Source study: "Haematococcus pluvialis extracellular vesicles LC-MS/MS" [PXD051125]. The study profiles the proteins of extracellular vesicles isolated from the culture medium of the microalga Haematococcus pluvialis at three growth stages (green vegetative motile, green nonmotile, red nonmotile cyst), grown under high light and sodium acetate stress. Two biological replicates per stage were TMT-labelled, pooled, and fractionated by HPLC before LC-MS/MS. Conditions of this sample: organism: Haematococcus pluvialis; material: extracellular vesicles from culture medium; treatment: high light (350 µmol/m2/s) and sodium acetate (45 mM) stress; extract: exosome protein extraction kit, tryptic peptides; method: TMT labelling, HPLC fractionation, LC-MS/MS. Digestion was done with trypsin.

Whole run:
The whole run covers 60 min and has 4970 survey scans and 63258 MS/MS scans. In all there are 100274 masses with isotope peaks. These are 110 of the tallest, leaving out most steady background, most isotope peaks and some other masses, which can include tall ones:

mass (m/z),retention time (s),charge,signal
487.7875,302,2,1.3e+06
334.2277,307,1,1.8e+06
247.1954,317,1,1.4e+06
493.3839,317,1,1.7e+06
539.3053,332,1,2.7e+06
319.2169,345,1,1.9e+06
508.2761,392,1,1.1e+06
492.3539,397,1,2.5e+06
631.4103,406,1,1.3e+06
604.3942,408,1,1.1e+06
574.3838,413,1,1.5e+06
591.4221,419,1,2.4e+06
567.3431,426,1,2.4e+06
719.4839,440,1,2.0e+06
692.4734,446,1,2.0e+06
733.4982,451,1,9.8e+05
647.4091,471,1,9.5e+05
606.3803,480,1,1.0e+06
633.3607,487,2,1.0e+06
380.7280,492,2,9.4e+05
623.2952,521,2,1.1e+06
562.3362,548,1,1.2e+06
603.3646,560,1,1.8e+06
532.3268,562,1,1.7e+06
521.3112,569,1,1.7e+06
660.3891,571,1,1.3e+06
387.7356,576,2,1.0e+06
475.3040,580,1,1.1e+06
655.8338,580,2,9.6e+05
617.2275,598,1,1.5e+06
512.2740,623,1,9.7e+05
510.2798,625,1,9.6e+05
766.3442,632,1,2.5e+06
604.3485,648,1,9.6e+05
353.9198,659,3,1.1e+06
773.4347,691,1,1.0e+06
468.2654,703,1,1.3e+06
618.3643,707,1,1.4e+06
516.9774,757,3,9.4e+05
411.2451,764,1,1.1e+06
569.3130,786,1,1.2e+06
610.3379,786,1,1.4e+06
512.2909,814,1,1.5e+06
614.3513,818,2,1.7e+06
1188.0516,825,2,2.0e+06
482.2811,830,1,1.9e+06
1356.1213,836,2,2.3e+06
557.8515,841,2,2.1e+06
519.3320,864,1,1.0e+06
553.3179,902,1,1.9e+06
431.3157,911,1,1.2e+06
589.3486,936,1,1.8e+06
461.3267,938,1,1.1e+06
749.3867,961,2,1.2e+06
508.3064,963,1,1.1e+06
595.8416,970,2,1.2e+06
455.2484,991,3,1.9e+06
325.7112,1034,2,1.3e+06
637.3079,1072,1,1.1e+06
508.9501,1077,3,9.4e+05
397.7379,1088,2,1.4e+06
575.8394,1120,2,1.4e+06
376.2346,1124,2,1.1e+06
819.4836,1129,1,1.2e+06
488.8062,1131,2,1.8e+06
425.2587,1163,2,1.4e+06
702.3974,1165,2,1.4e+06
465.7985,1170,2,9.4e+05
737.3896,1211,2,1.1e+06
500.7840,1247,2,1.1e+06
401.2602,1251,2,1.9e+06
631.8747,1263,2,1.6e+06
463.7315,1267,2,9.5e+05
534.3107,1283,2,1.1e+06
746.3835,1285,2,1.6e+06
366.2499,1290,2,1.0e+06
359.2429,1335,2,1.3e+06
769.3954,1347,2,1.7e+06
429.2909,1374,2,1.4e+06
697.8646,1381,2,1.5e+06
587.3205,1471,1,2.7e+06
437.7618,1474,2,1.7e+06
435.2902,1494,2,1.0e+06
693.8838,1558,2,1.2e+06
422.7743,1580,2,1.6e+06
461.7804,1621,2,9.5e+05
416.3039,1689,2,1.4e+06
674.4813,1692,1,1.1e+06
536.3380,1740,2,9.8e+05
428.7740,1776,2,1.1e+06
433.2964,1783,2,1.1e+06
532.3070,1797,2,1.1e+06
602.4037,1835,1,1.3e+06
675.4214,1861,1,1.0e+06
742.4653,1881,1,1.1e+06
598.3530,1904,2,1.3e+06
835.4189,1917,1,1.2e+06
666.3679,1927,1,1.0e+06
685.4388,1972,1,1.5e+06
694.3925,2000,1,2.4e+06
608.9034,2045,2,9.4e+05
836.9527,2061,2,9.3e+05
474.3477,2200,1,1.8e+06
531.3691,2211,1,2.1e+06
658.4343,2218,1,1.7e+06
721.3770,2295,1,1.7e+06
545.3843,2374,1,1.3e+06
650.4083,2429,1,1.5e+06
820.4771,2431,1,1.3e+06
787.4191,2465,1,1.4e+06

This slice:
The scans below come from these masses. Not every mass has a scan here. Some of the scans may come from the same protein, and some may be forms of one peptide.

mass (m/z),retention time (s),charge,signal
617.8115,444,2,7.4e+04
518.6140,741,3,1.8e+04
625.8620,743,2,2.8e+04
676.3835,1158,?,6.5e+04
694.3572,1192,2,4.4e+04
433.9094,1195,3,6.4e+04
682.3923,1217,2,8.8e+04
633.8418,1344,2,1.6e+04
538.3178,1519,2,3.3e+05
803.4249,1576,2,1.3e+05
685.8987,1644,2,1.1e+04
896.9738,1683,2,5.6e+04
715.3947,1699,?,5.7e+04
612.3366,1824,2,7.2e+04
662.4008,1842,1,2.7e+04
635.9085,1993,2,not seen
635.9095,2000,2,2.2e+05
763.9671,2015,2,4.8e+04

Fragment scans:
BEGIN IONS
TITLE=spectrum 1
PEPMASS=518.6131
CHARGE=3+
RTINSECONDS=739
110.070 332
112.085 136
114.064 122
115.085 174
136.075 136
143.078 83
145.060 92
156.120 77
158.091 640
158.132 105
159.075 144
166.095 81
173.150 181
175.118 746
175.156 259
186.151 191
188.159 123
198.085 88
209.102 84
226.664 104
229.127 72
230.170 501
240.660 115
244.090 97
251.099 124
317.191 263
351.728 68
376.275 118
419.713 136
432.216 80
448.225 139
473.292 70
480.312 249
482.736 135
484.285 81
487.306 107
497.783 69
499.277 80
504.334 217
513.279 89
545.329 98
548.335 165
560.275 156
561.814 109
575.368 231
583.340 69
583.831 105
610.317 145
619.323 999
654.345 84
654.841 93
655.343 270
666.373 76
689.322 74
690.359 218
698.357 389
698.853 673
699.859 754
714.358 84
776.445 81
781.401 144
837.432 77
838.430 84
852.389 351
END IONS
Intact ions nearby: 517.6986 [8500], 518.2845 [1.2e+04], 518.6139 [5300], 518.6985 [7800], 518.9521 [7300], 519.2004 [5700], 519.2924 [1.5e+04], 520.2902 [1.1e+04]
Leading candidate: (+229.16)-K(+229.16)DYEAGDAAR (very high, 99%)
What each peak is: 112.085 (immonium R-NH3), 136.075 (immonium Y), 158.091 (y1-NH3), 175.118 (y1), 229.127 (y2-NH3), 230.170 (intact tag), 244.090 (int. AGD), 317.191 (y3), 351.728 (b2(2+)), 432.216 (y4), 497.783 (b4(2+)), 560.275 (y6), 561.814 (b6(2+)), 610.317 (b7-H2O(2+)), 619.323 (b7(2+)), 654.841 (b8(2+)), 689.322 (y7), 690.359 (b9(2+))

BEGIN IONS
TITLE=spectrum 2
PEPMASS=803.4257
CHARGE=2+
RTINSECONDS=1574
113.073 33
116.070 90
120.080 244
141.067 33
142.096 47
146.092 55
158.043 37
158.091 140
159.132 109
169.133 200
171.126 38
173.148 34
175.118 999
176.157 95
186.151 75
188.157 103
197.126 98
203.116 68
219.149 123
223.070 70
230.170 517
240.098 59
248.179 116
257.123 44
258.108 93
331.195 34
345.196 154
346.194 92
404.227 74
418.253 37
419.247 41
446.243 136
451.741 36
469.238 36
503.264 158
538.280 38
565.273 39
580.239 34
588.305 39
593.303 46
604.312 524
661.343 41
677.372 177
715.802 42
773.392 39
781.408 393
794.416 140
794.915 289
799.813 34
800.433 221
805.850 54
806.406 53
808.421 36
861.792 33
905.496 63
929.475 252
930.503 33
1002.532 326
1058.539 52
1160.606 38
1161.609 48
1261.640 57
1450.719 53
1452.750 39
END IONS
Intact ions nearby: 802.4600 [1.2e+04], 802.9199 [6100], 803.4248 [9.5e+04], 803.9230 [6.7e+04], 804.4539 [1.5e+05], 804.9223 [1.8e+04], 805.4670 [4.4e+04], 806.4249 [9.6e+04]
Leading candidate: (+229.16)-DTGTPVEQQFVR (very high, 99%)
What each peak is: 120.080 (immonium F), 158.091 (y1-NH3), 169.133 (int. PV-CO), 175.118 (y1), 197.126 (int. PV), 230.170 (intact tag), 240.098 (int. EQ-H2O), 257.123 (int. QQ), 258.108 (int. EQ), 345.196 (b1), 404.227 (y3-NH3), 418.253 (a2), 446.243 (b2), 503.264 (b3), 604.312 (b4), 677.372 (y5), 794.416 (precursor-H2O(2+)), 794.915 (precursor-NH3(2+)), 800.433 (b6), 806.406 (y6), 929.475 (b7), 1002.532 (y8), 1160.606 (y10), 1161.609 (y10 13C), 1261.640 (y11)

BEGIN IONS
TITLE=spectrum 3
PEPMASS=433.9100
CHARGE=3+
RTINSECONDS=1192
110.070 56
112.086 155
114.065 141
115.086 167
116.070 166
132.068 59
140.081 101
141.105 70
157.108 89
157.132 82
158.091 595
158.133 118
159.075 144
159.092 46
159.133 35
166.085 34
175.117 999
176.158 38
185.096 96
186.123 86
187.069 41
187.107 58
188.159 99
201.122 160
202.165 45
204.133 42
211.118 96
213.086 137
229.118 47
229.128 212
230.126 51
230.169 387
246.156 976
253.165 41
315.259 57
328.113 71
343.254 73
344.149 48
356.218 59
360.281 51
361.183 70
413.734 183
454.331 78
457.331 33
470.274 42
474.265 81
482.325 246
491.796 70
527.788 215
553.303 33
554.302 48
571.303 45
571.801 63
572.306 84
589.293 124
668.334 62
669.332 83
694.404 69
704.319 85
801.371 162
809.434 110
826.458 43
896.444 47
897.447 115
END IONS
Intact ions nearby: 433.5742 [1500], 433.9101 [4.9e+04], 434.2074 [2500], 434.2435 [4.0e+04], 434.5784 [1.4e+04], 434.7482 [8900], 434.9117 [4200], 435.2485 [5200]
Leading candidate: (+229.16)-IRPDDLDAR (very high, 99%)
What each peak is: 112.086 (immonium R-NH3), 157.108 (y1-H2O), 158.091 (y1-NH3), 159.075 (int. DA-CO), 175.117 (y1), 187.069 (int. DA), 201.122 (int. DL-CO), 213.086 (int. PD), 229.118 (int. DL), 229.128 (y2-NH3), 230.169 (intact tag), 246.156 (y2), 315.259 (a1), 328.113 (int. PDD), 343.254 (b1), 344.149 (y6-NH3(2+)), 356.218 (b4(2+)), 361.183 (y3), 413.734 (b5(2+)), 470.274 (b6(2+)), 474.265 (y4), 482.325 (b2-NH3), 527.788 (b7(2+)), 554.302 (b8-H2O(2+)), 589.293 (y5), 694.404 (b4-NH3), 704.319 (y6), 801.371 (y7), 809.434 (b5-NH3), 826.458 (b5)

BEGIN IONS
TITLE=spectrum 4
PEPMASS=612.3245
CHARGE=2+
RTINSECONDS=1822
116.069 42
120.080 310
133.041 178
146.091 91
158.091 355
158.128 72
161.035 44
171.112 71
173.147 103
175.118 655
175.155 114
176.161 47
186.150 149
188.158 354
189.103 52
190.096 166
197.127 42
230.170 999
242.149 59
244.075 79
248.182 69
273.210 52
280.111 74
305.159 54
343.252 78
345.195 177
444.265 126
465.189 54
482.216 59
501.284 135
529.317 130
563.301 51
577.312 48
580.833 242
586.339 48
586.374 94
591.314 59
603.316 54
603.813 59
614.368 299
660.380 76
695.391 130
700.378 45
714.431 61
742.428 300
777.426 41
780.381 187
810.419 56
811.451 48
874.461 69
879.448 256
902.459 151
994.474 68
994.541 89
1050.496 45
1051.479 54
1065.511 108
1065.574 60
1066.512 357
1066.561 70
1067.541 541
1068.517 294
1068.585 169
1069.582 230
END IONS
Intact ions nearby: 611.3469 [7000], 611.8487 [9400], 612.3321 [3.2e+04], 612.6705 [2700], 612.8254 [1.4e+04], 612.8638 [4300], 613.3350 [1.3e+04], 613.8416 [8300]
Leading candidate: (+229.16)-DVGLQC(+57.02)FR (very high, 99%)
What each peak is: 120.080 (immonium F), 133.041 (immonium C(cam)), 158.091 (y1-NH3), 175.118 (y1), 230.170 (intact tag), 305.159 (y2-NH3), 345.195 (b1), 444.265 (b2), 465.189 (y3-NH3), 482.216 (y3), 501.284 (b3), 586.374 (a4), 603.316 (precursor-H2O(2+)), 603.813 (precursor-NH3(2+)), 614.368 (b4), 714.431 (a5), 742.428 (b5), 780.381 (y6), 874.461 (a6), 879.448 (y7), 902.459 (b6)

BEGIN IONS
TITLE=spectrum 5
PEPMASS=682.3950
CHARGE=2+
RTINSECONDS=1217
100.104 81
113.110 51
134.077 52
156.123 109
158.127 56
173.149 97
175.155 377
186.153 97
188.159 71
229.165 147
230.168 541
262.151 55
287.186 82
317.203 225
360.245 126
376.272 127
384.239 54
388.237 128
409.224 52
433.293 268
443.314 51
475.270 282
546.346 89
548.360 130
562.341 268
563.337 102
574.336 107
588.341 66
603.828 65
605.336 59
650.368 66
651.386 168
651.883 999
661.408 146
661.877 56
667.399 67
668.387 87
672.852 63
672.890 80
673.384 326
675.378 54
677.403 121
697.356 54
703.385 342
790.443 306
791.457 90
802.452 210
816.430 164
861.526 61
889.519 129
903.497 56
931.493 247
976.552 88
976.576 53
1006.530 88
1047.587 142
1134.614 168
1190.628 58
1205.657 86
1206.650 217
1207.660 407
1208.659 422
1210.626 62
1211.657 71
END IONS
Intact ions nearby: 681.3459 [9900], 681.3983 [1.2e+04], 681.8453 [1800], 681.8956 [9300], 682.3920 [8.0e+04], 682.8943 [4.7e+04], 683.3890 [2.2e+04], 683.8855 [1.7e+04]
Leading candidate: (+229.16)-SASVEVEGK(+229.16) (very high, 99%)
What each peak is: 230.168 (intact tag), 317.203 (b1), 360.245 (a2), 376.272 (y1), 388.237 (b2), 433.293 (y2), 475.270 (b3), 546.346 (a4), 562.341 (y3), 574.336 (b4), 661.408 (y4), 673.384 (precursor-H2O(2+)), 703.385 (b5), 790.443 (y5), 802.452 (b6), 889.519 (y6), 903.497 (a7), 931.493 (b7), 976.552 (y7), 1047.587 (y8)

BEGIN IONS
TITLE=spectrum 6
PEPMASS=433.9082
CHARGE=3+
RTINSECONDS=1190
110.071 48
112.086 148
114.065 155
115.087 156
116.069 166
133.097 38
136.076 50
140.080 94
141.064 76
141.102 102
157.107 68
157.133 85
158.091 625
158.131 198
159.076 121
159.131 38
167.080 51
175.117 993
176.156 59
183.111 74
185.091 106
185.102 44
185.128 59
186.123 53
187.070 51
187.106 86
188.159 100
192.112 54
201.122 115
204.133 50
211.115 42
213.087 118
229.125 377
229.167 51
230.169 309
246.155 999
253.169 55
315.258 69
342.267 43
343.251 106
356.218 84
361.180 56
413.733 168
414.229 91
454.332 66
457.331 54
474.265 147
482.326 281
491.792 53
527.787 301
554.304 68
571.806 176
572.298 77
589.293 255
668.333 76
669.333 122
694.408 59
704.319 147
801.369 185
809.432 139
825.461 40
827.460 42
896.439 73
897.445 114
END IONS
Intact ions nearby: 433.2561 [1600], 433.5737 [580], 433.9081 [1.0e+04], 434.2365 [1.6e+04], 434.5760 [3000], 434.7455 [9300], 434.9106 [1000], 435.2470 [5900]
Same precursor as scan 3 and at about the same time. Shared peaks include scan 3's b7(2+), y1, y2, y3, y4, y5, y6 and y7.
Leading candidate: (+229.16)-IRPDDLDAR (very high, 99%)
What each peak is: 112.086 (immonium R-NH3), 157.107 (y1-H2O), 158.091 (y1-NH3), 159.076 (int. DA-CO), 175.117 (y1), 185.091 (int. PD-CO), 187.070 (int. DA), 213.087 (int. PD), 229.125 (y4-NH3(2+)), 230.169 (intact tag), 246.155 (y2), 315.258 (a1), 343.251 (b1), 356.218 (b4(2+)), 361.180 (y3), 413.733 (b5(2+)), 474.265 (y4), 482.326 (b2-NH3), 527.787 (b7(2+)), 554.304 (b8-H2O(2+)), 589.293 (y5), 694.408 (b4-NH3), 704.319 (y6), 801.369 (y7), 809.432 (b5-NH3)

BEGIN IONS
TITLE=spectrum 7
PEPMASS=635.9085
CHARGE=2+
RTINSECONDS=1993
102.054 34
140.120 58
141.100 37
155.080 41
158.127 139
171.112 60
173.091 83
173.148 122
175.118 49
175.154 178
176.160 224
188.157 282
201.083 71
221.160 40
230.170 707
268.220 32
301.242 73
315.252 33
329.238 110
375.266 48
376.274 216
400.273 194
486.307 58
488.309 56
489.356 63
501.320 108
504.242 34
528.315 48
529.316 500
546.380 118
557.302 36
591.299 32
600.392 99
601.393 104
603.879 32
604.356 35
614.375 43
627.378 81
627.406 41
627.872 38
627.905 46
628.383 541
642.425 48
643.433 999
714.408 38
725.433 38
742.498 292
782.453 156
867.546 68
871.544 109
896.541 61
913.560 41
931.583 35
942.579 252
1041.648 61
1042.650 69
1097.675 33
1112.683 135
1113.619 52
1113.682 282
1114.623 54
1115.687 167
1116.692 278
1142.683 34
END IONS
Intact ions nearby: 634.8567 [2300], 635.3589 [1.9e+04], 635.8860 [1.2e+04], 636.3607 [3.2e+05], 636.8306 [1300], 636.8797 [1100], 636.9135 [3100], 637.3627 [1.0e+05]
Leading candidate: (+229.16)-VAEVPGIK(+229.16) (very high, 99%)
What each peak is: 102.054 (immonium E), 155.080 (int. PG), 171.112 (int. GI), 230.170 (intact tag), 301.242 (a1), 329.238 (b1), 376.274 (y1), 400.273 (b2), 489.356 (y2), 501.320 (a3), 529.316 (b3), 546.380 (y3), 600.392 (a4), 628.383 (b4), 643.433 (y4), 725.433 (b5), 742.498 (y5), 782.453 (b6), 871.544 (y6), 942.579 (y7)

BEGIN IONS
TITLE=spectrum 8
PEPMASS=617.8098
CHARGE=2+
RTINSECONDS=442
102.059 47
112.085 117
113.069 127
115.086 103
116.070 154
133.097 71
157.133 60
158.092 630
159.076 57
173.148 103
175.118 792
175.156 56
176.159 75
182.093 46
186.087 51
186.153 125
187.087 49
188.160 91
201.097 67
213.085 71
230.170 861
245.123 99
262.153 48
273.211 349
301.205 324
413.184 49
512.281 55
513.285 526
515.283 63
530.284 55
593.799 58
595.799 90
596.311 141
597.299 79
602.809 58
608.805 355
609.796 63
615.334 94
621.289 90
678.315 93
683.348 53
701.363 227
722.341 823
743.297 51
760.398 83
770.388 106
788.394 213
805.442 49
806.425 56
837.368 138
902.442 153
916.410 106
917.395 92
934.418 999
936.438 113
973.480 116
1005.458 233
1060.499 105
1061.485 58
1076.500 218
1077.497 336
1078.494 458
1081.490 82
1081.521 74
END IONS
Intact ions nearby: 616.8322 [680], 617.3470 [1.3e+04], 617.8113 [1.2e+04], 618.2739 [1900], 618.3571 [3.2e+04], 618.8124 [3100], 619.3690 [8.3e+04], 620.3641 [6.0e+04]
Leading candidate: (+229.16)-APDTSSNASR (very high, 99%)
What each peak is: 112.085 (immonium R-NH3), 158.092 (y1-NH3), 159.076 (int. AS), 175.118 (y1), 186.087 (int. NA), 213.085 (int. PD), 230.170 (intact tag), 245.123 (y2-NH3), 262.153 (y2), 273.211 (a1), 301.205 (b1), 513.285 (b3), 608.805 (precursor-H2O(2+)), 621.289 (y6), 683.348 (b5-H2O), 701.363 (b5), 722.341 (y7), 760.398 (a6), 770.388 (b6-H2O), 788.394 (b6), 837.368 (y8), 902.442 (b7), 916.410 (y9-H2O), 917.395 (y9-NH3), 934.418 (y9), 973.480 (b8), 1060.499 (b9)

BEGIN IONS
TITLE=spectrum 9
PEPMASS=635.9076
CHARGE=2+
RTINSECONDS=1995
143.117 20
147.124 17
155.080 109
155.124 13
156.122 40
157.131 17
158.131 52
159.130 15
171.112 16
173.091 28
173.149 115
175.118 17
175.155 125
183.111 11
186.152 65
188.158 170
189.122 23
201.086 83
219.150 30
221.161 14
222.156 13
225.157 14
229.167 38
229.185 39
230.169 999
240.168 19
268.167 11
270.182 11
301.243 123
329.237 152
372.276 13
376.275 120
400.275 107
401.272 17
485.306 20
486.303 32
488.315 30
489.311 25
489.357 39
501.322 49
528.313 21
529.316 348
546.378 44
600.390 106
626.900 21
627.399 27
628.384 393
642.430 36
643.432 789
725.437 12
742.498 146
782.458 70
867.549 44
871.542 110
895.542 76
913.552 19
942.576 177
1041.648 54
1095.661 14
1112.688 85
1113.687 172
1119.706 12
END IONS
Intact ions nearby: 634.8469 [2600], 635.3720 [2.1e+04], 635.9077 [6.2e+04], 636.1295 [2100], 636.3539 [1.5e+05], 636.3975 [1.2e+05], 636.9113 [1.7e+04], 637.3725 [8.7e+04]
Same precursor as scan 7 and at about the same time. Shared peaks include that scan's b6, y1, y2, y3, y4, y5, y6 and y7.
Leading candidate: (+229.16)-VAEVPGIK(+229.16) (very high, 99%)
What each peak is: 143.117 (int. GI-CO), 155.080 (int. PG), 171.112 (int. GI), 173.091 (int. AE-CO), 201.086 (int. AE), 230.169 (intact tag), 301.243 (a1), 329.237 (b1), 372.276 (a2), 376.275 (y1), 400.275 (b2), 489.357 (y2), 501.322 (a3), 529.316 (b3), 546.378 (y3), 600.390 (a4), 626.900 (precursor-H2O(2+)), 627.399 (precursor-NH3(2+)), 628.384 (b4), 643.432 (y4), 725.437 (b5), 742.498 (y5), 782.458 (b6), 867.549 (a7), 871.542 (y6), 895.542 (b7), 942.576 (y7)

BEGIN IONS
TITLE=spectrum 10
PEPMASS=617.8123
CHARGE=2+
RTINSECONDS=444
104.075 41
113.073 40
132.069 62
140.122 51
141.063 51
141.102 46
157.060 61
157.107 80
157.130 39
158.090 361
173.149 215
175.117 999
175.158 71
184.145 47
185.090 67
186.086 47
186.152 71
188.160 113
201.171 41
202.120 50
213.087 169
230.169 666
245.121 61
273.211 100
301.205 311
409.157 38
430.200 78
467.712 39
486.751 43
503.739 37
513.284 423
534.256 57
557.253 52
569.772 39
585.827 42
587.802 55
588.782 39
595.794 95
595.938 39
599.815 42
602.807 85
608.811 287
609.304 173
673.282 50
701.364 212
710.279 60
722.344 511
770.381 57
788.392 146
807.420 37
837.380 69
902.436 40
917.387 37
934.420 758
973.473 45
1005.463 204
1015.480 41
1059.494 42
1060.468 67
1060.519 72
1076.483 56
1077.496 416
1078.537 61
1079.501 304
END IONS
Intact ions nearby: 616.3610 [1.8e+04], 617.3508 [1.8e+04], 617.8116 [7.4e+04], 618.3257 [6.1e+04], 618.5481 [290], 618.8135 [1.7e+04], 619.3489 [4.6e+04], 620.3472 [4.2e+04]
The same precursor as scan 8 and at about the same time. Shared peaks include scan 8's b5, b6, b7, b8, b9, y1, y7 and y9.
Leading candidate: (+229.16)-APDTSSNASR (very high, 99%)
What each peak is: 157.107 (y1-H2O), 158.090 (y1-NH3), 175.117 (y1), 185.090 (int. PD-CO), 186.086 (int. NA), 213.087 (int. PD), 230.169 (intact tag), 245.121 (y2-NH3), 273.211 (a1), 301.205 (b1), 430.200 (y4-NH3), 467.712 (y9(2+)), 513.284 (b3), 534.256 (y5), 608.811 (precursor-H2O(2+)), 609.304 (precursor-NH3(2+)), 701.364 (b5), 722.344 (y7), 770.381 (b6-H2O), 788.392 (b6), 902.436 (b7), 917.387 (y9-NH3), 934.420 (y9), 973.473 (b8), 1060.519 (b9)

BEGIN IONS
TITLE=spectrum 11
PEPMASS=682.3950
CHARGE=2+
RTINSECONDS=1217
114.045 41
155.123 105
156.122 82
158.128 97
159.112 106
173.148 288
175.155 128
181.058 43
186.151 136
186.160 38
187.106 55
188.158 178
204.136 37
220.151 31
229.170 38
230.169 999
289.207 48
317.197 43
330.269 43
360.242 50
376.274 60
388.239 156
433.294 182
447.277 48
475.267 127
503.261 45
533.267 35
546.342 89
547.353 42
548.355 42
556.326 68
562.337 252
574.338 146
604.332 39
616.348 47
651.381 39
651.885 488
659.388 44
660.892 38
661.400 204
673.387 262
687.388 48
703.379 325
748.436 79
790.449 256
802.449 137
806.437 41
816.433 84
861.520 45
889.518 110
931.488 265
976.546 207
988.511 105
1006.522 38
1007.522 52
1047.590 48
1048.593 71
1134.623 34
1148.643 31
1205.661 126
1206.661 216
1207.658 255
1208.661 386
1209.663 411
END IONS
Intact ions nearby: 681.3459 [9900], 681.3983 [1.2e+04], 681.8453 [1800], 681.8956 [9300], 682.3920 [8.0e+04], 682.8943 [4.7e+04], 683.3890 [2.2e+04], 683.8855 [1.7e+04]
Same precursor as scan 5 and at about the same time. Shared peaks include that scan's y1, y2, y3, y4, y5, y6, y7 and y8.
Leading candidate: (+229.16)-SASVEVEGK(+229.16) (very high, 99%)
What each peak is: 230.169 (intact tag), 289.207 (a1), 317.197 (b1), 360.242 (a2), 376.274 (y1), 388.239 (b2), 433.294 (y2), 447.277 (a3), 475.267 (b3), 546.342 (a4), 556.326 (b4-H2O), 562.337 (y3), 574.338 (b4), 661.400 (y4), 673.387 (precursor-H2O(2+)), 703.379 (b5), 790.449 (y5), 802.449 (b6), 889.518 (y6), 931.488 (b7), 976.546 (y7), 988.511 (b8), 1047.590 (y8)

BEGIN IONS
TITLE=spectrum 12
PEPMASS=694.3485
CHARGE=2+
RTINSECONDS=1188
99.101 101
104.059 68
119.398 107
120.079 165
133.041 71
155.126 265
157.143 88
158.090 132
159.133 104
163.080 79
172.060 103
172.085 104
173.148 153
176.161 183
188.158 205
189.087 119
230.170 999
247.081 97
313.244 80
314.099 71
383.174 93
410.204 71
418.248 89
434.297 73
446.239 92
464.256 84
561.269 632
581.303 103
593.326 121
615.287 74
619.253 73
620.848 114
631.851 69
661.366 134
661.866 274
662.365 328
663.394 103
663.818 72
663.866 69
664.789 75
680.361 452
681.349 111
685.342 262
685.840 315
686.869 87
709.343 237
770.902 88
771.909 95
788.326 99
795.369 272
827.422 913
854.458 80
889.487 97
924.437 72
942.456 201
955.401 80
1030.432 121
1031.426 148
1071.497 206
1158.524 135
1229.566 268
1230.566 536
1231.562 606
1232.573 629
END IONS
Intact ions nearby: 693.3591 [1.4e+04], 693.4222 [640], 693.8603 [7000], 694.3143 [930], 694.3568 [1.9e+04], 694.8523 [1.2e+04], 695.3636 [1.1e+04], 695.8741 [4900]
Leading candidate: (+229.16)-SEDFSC(+57.02)GK(+229.16) (very high, 98%)
What each peak is: 120.079 (immonium F), 133.041 (immonium C(cam)), 230.170 (intact tag), 418.248 (a2), 446.239 (b2), 561.269 (b3), 593.326 (y3), 680.361 (y4), 685.342 (precursor-H2O(2+)), 685.840 (precursor-NH3(2+)), 795.369 (b5), 827.422 (y5), 924.437 (y6-H2O), 942.456 (y6), 955.401 (b6), 1071.497 (y7)

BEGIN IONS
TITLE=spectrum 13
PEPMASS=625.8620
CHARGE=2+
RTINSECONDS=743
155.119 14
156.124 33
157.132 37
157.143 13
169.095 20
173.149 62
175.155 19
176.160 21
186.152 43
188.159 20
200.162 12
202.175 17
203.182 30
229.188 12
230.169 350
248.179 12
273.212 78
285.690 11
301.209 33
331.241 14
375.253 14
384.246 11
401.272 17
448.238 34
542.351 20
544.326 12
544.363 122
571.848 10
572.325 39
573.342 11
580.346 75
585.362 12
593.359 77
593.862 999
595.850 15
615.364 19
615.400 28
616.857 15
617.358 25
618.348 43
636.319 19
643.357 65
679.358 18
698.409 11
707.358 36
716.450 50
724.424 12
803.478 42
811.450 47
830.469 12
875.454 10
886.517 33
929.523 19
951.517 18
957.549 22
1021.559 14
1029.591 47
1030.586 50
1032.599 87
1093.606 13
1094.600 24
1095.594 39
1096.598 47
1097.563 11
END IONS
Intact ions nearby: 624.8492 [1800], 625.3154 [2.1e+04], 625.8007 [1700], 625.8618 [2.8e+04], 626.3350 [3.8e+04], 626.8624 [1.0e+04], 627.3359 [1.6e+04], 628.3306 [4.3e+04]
Leading candidate: (+229.16)-AM(+15.99)STAPAK(+229.16) (high, 85%); none of these (very low, 15%)
What each peak is: 230.169 (intact tag), 273.212 (a1), 301.209 (b1), 448.238 (b2), 544.363 (y3), 572.325 (b4-CH4SO), 593.862 (precursor-CH4SO(2+)), 615.400 (y4), 616.857 (precursor-H2O(2+)), 636.319 (b4), 643.357 (b5-CH4SO), 679.358 (a5), 707.358 (b5), 716.450 (y5), 803.478 (y6), 811.450 (b7-CH4SO), 875.454 (b7), 886.517 (y7-CH4SO)

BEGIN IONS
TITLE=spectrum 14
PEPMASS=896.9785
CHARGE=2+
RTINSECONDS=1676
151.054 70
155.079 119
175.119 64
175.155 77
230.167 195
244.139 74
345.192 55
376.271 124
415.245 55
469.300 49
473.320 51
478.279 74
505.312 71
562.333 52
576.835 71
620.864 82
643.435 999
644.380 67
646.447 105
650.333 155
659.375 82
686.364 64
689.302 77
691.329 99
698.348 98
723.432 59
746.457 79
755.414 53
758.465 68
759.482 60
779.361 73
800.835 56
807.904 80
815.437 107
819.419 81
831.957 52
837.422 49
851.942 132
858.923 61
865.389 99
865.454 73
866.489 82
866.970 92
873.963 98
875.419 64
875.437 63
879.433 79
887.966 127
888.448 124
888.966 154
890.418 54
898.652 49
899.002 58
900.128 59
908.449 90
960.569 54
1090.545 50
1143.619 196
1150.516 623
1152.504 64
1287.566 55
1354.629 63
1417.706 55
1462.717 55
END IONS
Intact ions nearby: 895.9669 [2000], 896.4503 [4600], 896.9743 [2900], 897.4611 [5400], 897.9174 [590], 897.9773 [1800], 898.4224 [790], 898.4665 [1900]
Leading candidate: (+229.16)-FTGDEQQDPGIK(+229.16) (high, 90%)
What each peak is: 376.271 (y1), 478.279 (b2), 643.435 (y4), 650.333 (b4), 758.465 (y5), 887.966 (precursor-H2O(2+)), 888.448 (precursor-NH3(2+)), 890.418 (b6-NH3), 1143.619 (y8), 1150.516 (b8), 1287.566 (b10-NH3), 1417.706 (b11)

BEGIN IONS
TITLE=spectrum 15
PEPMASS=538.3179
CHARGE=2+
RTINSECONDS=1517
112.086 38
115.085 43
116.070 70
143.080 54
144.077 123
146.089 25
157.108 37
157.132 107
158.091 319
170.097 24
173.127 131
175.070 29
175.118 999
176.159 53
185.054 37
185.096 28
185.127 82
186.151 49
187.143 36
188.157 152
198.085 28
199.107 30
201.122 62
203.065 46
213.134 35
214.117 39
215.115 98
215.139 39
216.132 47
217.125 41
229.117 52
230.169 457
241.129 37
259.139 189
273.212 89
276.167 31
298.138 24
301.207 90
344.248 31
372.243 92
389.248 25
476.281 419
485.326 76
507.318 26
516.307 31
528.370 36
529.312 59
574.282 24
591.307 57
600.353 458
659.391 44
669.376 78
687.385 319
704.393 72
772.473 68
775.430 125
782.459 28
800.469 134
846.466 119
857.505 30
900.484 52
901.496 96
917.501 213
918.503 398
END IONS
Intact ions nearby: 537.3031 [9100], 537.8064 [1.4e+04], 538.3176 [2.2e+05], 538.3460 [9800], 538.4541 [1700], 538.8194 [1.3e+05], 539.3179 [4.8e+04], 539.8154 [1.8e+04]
Leading candidate: (+229.16)-AAIDSLTR (very high, 99%)
What each peak is: 112.086 (immonium R-NH3), 157.108 (y1-H2O), 157.132 (int. AI-CO), 158.091 (y1-NH3), 173.127 (int. SL-CO), 175.070 (int. DS-CO), 175.118 (y1), 185.054 (int. DS-H2O), 185.127 (int. AI), 187.143 (int. LT-CO), 201.122 (int. SL), 203.065 (int. DS), 215.139 (int. LT), 229.117 (int. ID), 230.169 (intact tag), 259.139 (y2-NH3), 273.212 (a1), 276.167 (y2), 301.207 (b1), 344.248 (a2), 372.243 (b2), 389.248 (y3), 476.281 (y4), 485.326 (b3), 529.312 (precursor-H2O(2+)), 574.282 (y5-NH3), 591.307 (y5), 600.353 (b4), 659.391 (a5), 669.376 (b5-H2O), 687.385 (b5), 704.393 (y6), 772.473 (a6), 775.430 (y7), 782.459 (b6-H2O), 800.469 (b6)

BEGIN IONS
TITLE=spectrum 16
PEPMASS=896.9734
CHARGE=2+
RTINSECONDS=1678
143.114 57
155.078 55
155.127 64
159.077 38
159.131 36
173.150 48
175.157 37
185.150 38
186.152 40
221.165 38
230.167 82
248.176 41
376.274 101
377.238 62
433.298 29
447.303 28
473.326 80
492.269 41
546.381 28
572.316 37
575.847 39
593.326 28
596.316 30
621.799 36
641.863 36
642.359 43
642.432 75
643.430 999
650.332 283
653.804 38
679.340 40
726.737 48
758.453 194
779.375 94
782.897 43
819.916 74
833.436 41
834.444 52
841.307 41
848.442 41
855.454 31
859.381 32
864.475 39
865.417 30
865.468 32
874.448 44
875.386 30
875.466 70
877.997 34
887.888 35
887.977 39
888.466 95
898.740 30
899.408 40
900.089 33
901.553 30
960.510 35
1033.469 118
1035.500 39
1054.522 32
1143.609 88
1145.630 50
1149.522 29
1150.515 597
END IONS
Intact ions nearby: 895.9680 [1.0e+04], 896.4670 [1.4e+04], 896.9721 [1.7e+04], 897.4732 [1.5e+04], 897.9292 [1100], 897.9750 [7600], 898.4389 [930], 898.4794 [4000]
Same precursor as scan 14 and at about the same time. Recurring here: scan 14's b4, b8, y1, y4, y5 and y8.
Leading candidate: (+229.16)-FTGDEQQDPGIK(+229.16) (very high, 99%)
What each peak is: 159.077 (int. TG), 230.167 (intact tag), 376.274 (y1), 377.238 (b1), 546.381 (y3), 572.316 (y8(2+)), 643.430 (y4), 650.332 (b4), 758.453 (y5), 779.375 (b5), 887.977 (precursor-H2O(2+)), 888.466 (precursor-NH3(2+)), 1035.500 (b7), 1143.609 (y8), 1150.515 (b8)

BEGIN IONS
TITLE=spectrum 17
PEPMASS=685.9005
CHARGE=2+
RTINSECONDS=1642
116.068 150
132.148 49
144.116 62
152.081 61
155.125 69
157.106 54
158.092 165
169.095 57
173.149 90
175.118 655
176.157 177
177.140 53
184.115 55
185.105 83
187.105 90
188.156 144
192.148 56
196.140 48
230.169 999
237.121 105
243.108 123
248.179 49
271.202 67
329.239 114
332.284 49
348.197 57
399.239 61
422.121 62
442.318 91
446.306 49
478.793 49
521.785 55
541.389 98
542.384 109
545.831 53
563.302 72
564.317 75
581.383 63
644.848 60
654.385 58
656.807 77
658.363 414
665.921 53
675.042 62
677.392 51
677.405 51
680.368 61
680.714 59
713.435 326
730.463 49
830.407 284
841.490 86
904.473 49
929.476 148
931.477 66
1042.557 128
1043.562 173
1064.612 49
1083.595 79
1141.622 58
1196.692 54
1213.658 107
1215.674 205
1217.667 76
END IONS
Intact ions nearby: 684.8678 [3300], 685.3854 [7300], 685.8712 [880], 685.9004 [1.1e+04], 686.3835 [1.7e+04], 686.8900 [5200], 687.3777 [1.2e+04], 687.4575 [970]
Leading candidate: (+229.16)-VLVGDQGGQLR (very high, 99%)
What each peak is: 157.106 (y1-H2O), 158.092 (y1-NH3), 175.118 (y1), 230.169 (intact tag), 243.108 (int. QGG), 329.239 (b1), 399.239 (y3-NH3), 442.318 (b2), 521.785 (y10(2+)), 541.389 (b3), 658.363 (y6), 677.392 (precursor-NH3(2+)), 713.435 (b5), 830.407 (y8), 841.490 (b6), 929.476 (y9), 1042.557 (y10), 1083.595 (b9), 1196.692 (b10)

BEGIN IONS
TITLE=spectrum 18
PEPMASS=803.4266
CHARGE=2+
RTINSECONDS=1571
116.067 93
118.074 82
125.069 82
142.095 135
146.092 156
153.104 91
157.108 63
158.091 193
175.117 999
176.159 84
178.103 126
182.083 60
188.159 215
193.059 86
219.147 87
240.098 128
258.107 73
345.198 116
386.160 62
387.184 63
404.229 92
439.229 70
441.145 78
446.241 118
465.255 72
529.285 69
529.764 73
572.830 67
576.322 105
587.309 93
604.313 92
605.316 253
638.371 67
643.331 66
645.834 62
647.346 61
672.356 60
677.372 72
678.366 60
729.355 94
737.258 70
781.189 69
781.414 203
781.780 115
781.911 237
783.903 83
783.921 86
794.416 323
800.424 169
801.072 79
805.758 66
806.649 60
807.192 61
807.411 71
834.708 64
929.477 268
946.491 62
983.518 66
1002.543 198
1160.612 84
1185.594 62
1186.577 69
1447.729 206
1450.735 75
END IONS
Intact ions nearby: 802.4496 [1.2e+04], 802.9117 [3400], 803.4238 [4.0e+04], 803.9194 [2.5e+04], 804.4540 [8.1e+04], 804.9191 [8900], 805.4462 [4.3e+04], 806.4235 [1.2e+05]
The same precursor as scan 2 and at about the same time. The peaks in common include that scan's b2, b4, b6, b7, y1, y5, y8 and y10.
Leading candidate: (+229.16)-DTGTPVEQQFVR (very high, 99%)
What each peak is: 157.108 (y1-H2O), 158.091 (y1-NH3), 175.117 (y1), 345.198 (b1), 404.229 (y3-NH3), 446.241 (b2), 576.322 (a4), 604.313 (b4), 677.372 (y5), 729.355 (int. PVEQQF), 794.416 (precursor-H2O(2+)), 800.424 (b6), 929.477 (b7), 1002.543 (y8), 1160.612 (y10), 1185.594 (b9)

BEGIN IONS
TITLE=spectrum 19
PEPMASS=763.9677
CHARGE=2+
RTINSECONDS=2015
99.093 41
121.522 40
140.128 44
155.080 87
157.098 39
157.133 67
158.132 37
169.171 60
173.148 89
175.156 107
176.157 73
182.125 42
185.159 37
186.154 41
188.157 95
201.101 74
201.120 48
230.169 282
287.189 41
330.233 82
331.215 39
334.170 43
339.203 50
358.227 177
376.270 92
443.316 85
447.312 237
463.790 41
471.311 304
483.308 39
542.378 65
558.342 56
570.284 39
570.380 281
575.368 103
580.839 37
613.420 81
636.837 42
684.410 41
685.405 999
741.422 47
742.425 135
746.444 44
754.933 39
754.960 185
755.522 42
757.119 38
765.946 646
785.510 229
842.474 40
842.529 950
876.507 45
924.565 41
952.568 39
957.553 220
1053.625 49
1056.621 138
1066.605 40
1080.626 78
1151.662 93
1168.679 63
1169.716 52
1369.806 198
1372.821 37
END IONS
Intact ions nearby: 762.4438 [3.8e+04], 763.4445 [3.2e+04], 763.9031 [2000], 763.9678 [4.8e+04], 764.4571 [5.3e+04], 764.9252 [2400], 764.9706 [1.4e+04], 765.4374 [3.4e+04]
Leading candidate: (+229.16)-GAIVDGPLQAK(+229.16) (very high, 99%)
What each peak is: 155.080 (int. GP), 230.169 (intact tag), 287.189 (b1), 330.233 (a2), 339.203 (int. PLQ), 358.227 (b2), 376.270 (y1), 443.316 (a3), 447.312 (y2), 471.311 (b3), 558.342 (y3-NH3), 570.380 (b4), 575.368 (y3), 685.405 (b5), 742.425 (b6), 754.960 (precursor-H2O(2+)), 785.510 (y5), 842.529 (y6), 924.565 (a8), 952.568 (b8), 957.553 (y7), 1056.621 (y8), 1080.626 (b9), 1151.662 (b10), 1169.716 (y9)

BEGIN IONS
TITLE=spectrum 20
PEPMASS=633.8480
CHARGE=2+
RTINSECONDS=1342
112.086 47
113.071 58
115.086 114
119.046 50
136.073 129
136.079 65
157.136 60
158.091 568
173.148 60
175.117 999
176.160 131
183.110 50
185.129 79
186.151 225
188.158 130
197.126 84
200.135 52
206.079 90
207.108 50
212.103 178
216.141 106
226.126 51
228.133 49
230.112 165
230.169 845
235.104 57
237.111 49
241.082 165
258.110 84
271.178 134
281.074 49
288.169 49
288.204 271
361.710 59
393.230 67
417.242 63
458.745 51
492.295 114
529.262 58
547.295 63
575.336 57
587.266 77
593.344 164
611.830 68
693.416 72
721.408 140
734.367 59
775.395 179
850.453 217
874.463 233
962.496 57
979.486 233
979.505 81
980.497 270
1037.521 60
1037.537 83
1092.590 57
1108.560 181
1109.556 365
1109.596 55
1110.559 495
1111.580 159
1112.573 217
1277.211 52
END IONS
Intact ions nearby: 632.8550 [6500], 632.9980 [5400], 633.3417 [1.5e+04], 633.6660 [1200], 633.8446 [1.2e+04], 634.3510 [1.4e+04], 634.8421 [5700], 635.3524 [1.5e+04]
Leading candidate: (+229.16)-YVTQEELR (very high, 99%)
What each peak is: 112.086 (immonium R-NH3), 136.073 (immonium Y), 158.091 (y1-NH3), 175.117 (y1), 230.169 (intact tag), 271.178 (y2-NH3), 288.204 (y2), 393.230 (b1), 417.242 (y3), 492.295 (b2), 529.262 (y4-NH3), 575.336 (b3-H2O), 593.344 (b3), 693.416 (a4), 721.408 (b4), 775.395 (y6), 850.453 (b5), 874.463 (y7), 979.486 (b6), 980.497 (b6 13C), 1092.590 (b7)

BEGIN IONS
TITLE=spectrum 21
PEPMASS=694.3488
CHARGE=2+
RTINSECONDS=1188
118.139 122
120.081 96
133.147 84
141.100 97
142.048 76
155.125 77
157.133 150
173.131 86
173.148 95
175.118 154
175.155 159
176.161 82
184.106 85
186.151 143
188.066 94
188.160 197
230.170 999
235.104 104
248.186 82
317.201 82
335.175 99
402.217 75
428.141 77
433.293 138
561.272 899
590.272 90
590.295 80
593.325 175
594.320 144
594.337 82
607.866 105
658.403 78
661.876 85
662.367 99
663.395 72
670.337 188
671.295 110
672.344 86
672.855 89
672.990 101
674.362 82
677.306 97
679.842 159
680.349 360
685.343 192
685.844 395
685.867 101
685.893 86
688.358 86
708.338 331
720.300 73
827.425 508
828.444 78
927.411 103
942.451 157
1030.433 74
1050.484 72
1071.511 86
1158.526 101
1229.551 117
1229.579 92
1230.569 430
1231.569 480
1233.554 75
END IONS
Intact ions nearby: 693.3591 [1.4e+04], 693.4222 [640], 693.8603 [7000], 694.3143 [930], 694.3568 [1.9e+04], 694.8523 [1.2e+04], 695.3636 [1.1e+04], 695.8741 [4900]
The same precursor as scan 12 and at about the same time. Shared peaks include scan 12's b3, y3, y5 and y6.
Leading candidate: (+229.16)-SEDFSC(+57.02)GK(+229.16) (very high, 99%)
What each peak is: 120.081 (immonium F), 230.170 (intact tag), 317.201 (b1), 433.293 (y2), 561.272 (b3), 593.325 (y3), 685.343 (precursor-H2O(2+)), 708.338 (b4), 827.425 (y5), 942.451 (y6)

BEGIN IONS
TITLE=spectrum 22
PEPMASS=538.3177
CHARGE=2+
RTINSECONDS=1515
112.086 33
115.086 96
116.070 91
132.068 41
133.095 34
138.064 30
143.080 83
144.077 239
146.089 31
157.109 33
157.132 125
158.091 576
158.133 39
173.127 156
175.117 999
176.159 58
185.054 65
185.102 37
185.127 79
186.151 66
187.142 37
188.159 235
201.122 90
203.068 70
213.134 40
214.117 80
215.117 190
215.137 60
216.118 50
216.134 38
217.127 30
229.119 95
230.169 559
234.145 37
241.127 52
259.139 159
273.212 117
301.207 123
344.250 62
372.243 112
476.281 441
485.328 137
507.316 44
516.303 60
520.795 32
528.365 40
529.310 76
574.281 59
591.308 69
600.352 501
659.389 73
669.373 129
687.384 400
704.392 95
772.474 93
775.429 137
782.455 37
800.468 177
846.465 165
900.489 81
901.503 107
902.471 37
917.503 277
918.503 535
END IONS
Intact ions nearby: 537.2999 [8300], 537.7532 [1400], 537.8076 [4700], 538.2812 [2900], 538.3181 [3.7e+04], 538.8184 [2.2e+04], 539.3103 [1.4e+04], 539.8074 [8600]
Same precursor as scan 15 and at about the same time. Recurring here: that scan's b4, b5, b6, y1, y4, y5, y6 and y7.
Leading candidate: (+229.16)-AAIDSLTR (very high, 99%)
What each peak is: 112.086 (immonium R-NH3), 157.109 (y1-H2O), 157.132 (int. AI-CO), 158.091 (y1-NH3), 158.133 (int. AI-CO 13C), 173.127 (int. SL-CO), 175.117 (y1), 185.127 (int. AI), 187.142 (int. LT-CO), 201.122 (int. SL), 215.137 (int. LT), 229.119 (int. ID), 230.169 (intact tag), 259.139 (y2-NH3), 273.212 (a1), 301.207 (b1), 344.250 (a2), 372.243 (b2), 476.281 (y4), 485.328 (b3), 529.310 (precursor-H2O(2+)), 574.281 (y5-NH3), 591.308 (y5), 600.352 (b4), 659.389 (a5), 669.373 (b5-H2O), 687.384 (b5), 704.392 (y6), 772.474 (a6), 775.429 (y7), 782.455 (b6-H2O), 800.468 (b6)

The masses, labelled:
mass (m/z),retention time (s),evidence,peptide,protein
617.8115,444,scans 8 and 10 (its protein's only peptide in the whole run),(+229.16)-APDTSSNASR,Sulfhydryl oxidase (A0A699ZHG7) (rests on one peptide)
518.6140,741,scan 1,(+229.16)-K(+229.16)DYEAGDAAR,tRNA-splicing endonuclease positive effector (A0A699Z7Z1)
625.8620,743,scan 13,(+229.16)-AM(+15.99)STAPAK(+229.16),D-aminoacyl-tRNA deacylase (A0A699ZPR4)
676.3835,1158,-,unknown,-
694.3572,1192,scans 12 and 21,(+229.16)-SEDFSC(+57.02)GK(+229.16),PRKCSH domain-containing protein (A0A699YK46)
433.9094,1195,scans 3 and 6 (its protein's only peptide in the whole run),(+229.16)-IRPDDLDAR,Heterogeneous nuclear ribonucleoprotein Q acidic domain-containing protein (A0A699ZGK3) (rests on one peptide)
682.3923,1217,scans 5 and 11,(+229.16)-SASVEVEGK(+229.16),D-aminoacyl-tRNA deacylase (A0A699ZPR4)
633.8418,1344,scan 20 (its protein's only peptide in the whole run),(+229.16)-YVTQEELR,ipiHp1 (rests on one peptide)
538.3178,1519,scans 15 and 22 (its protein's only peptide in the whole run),(+229.16)-AAIDSLTR,"2,4-dienoyl-CoA reductase [(3E)-enoyl-CoA-producing] (A0A699Z633) (rests on one peptide)"
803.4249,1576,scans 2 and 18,(+229.16)-DTGTPVEQQFVR,CULLIN_2 domain-containing protein (A0A699ZRN1)
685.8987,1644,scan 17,(+229.16)-VLVGDQGGQLR,tRNA-splicing endonuclease positive effector (A0A699Z7Z1)
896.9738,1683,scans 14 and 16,(+229.16)-FTGDEQQDPGIK(+229.16),PRKCSH domain-containing protein (A0A699YK46)
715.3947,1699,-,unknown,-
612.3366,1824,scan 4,(+229.16)-DVGLQC(+57.02)FR,CULLIN_2 domain-containing protein (A0A699ZRN1)
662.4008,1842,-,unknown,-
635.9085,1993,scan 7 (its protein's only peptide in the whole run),(+229.16)-VAEVPGIK(+229.16),glutathione transferase (A0A699Y8Y5) (rests on one peptide)
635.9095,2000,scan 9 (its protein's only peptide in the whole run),(+229.16)-VAEVPGIK(+229.16),glutathione transferase (A0A699Y8Y5) (rests on one peptide)
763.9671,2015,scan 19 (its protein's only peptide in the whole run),(+229.16)-GAIVDGPLQAK(+229.16),GST C-terminal domain-containing protein (A0A6A0A2Z9) (rests on one peptide)

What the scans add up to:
- Scans 1 and 17: 2 peptides of tRNA-splicing endonuclease positive effector (HaLaN_15055, A0A699Z7Z1, Haematococcus lacustris). These scans cover residues 6-15 and 350-360 of its 1136 residues.
- Scans 2, 4 and 18: 2 peptides of CULLIN_2 domain-containing protein (HaLaN_19814, A0A699ZRN1, Haematococcus lacustris). These scans cover residues 131-138 and 343-354 of its 375 residues.
- Scans 5, 11 and 13: 2 peptides of D-aminoacyl-tRNA deacylase (HaLaN_20718, A0A699ZPR4, Haematococcus lacustris). These scans cover residues 72-80 and 160-167 of its 214 residues.
- Scans 12, 14, 16 and 21: 2 peptides of PRKCSH domain-containing protein (HaLaN_05073, A0A699YK46, Haematococcus lacustris). These scans cover residues 76-95 of its 167 residues.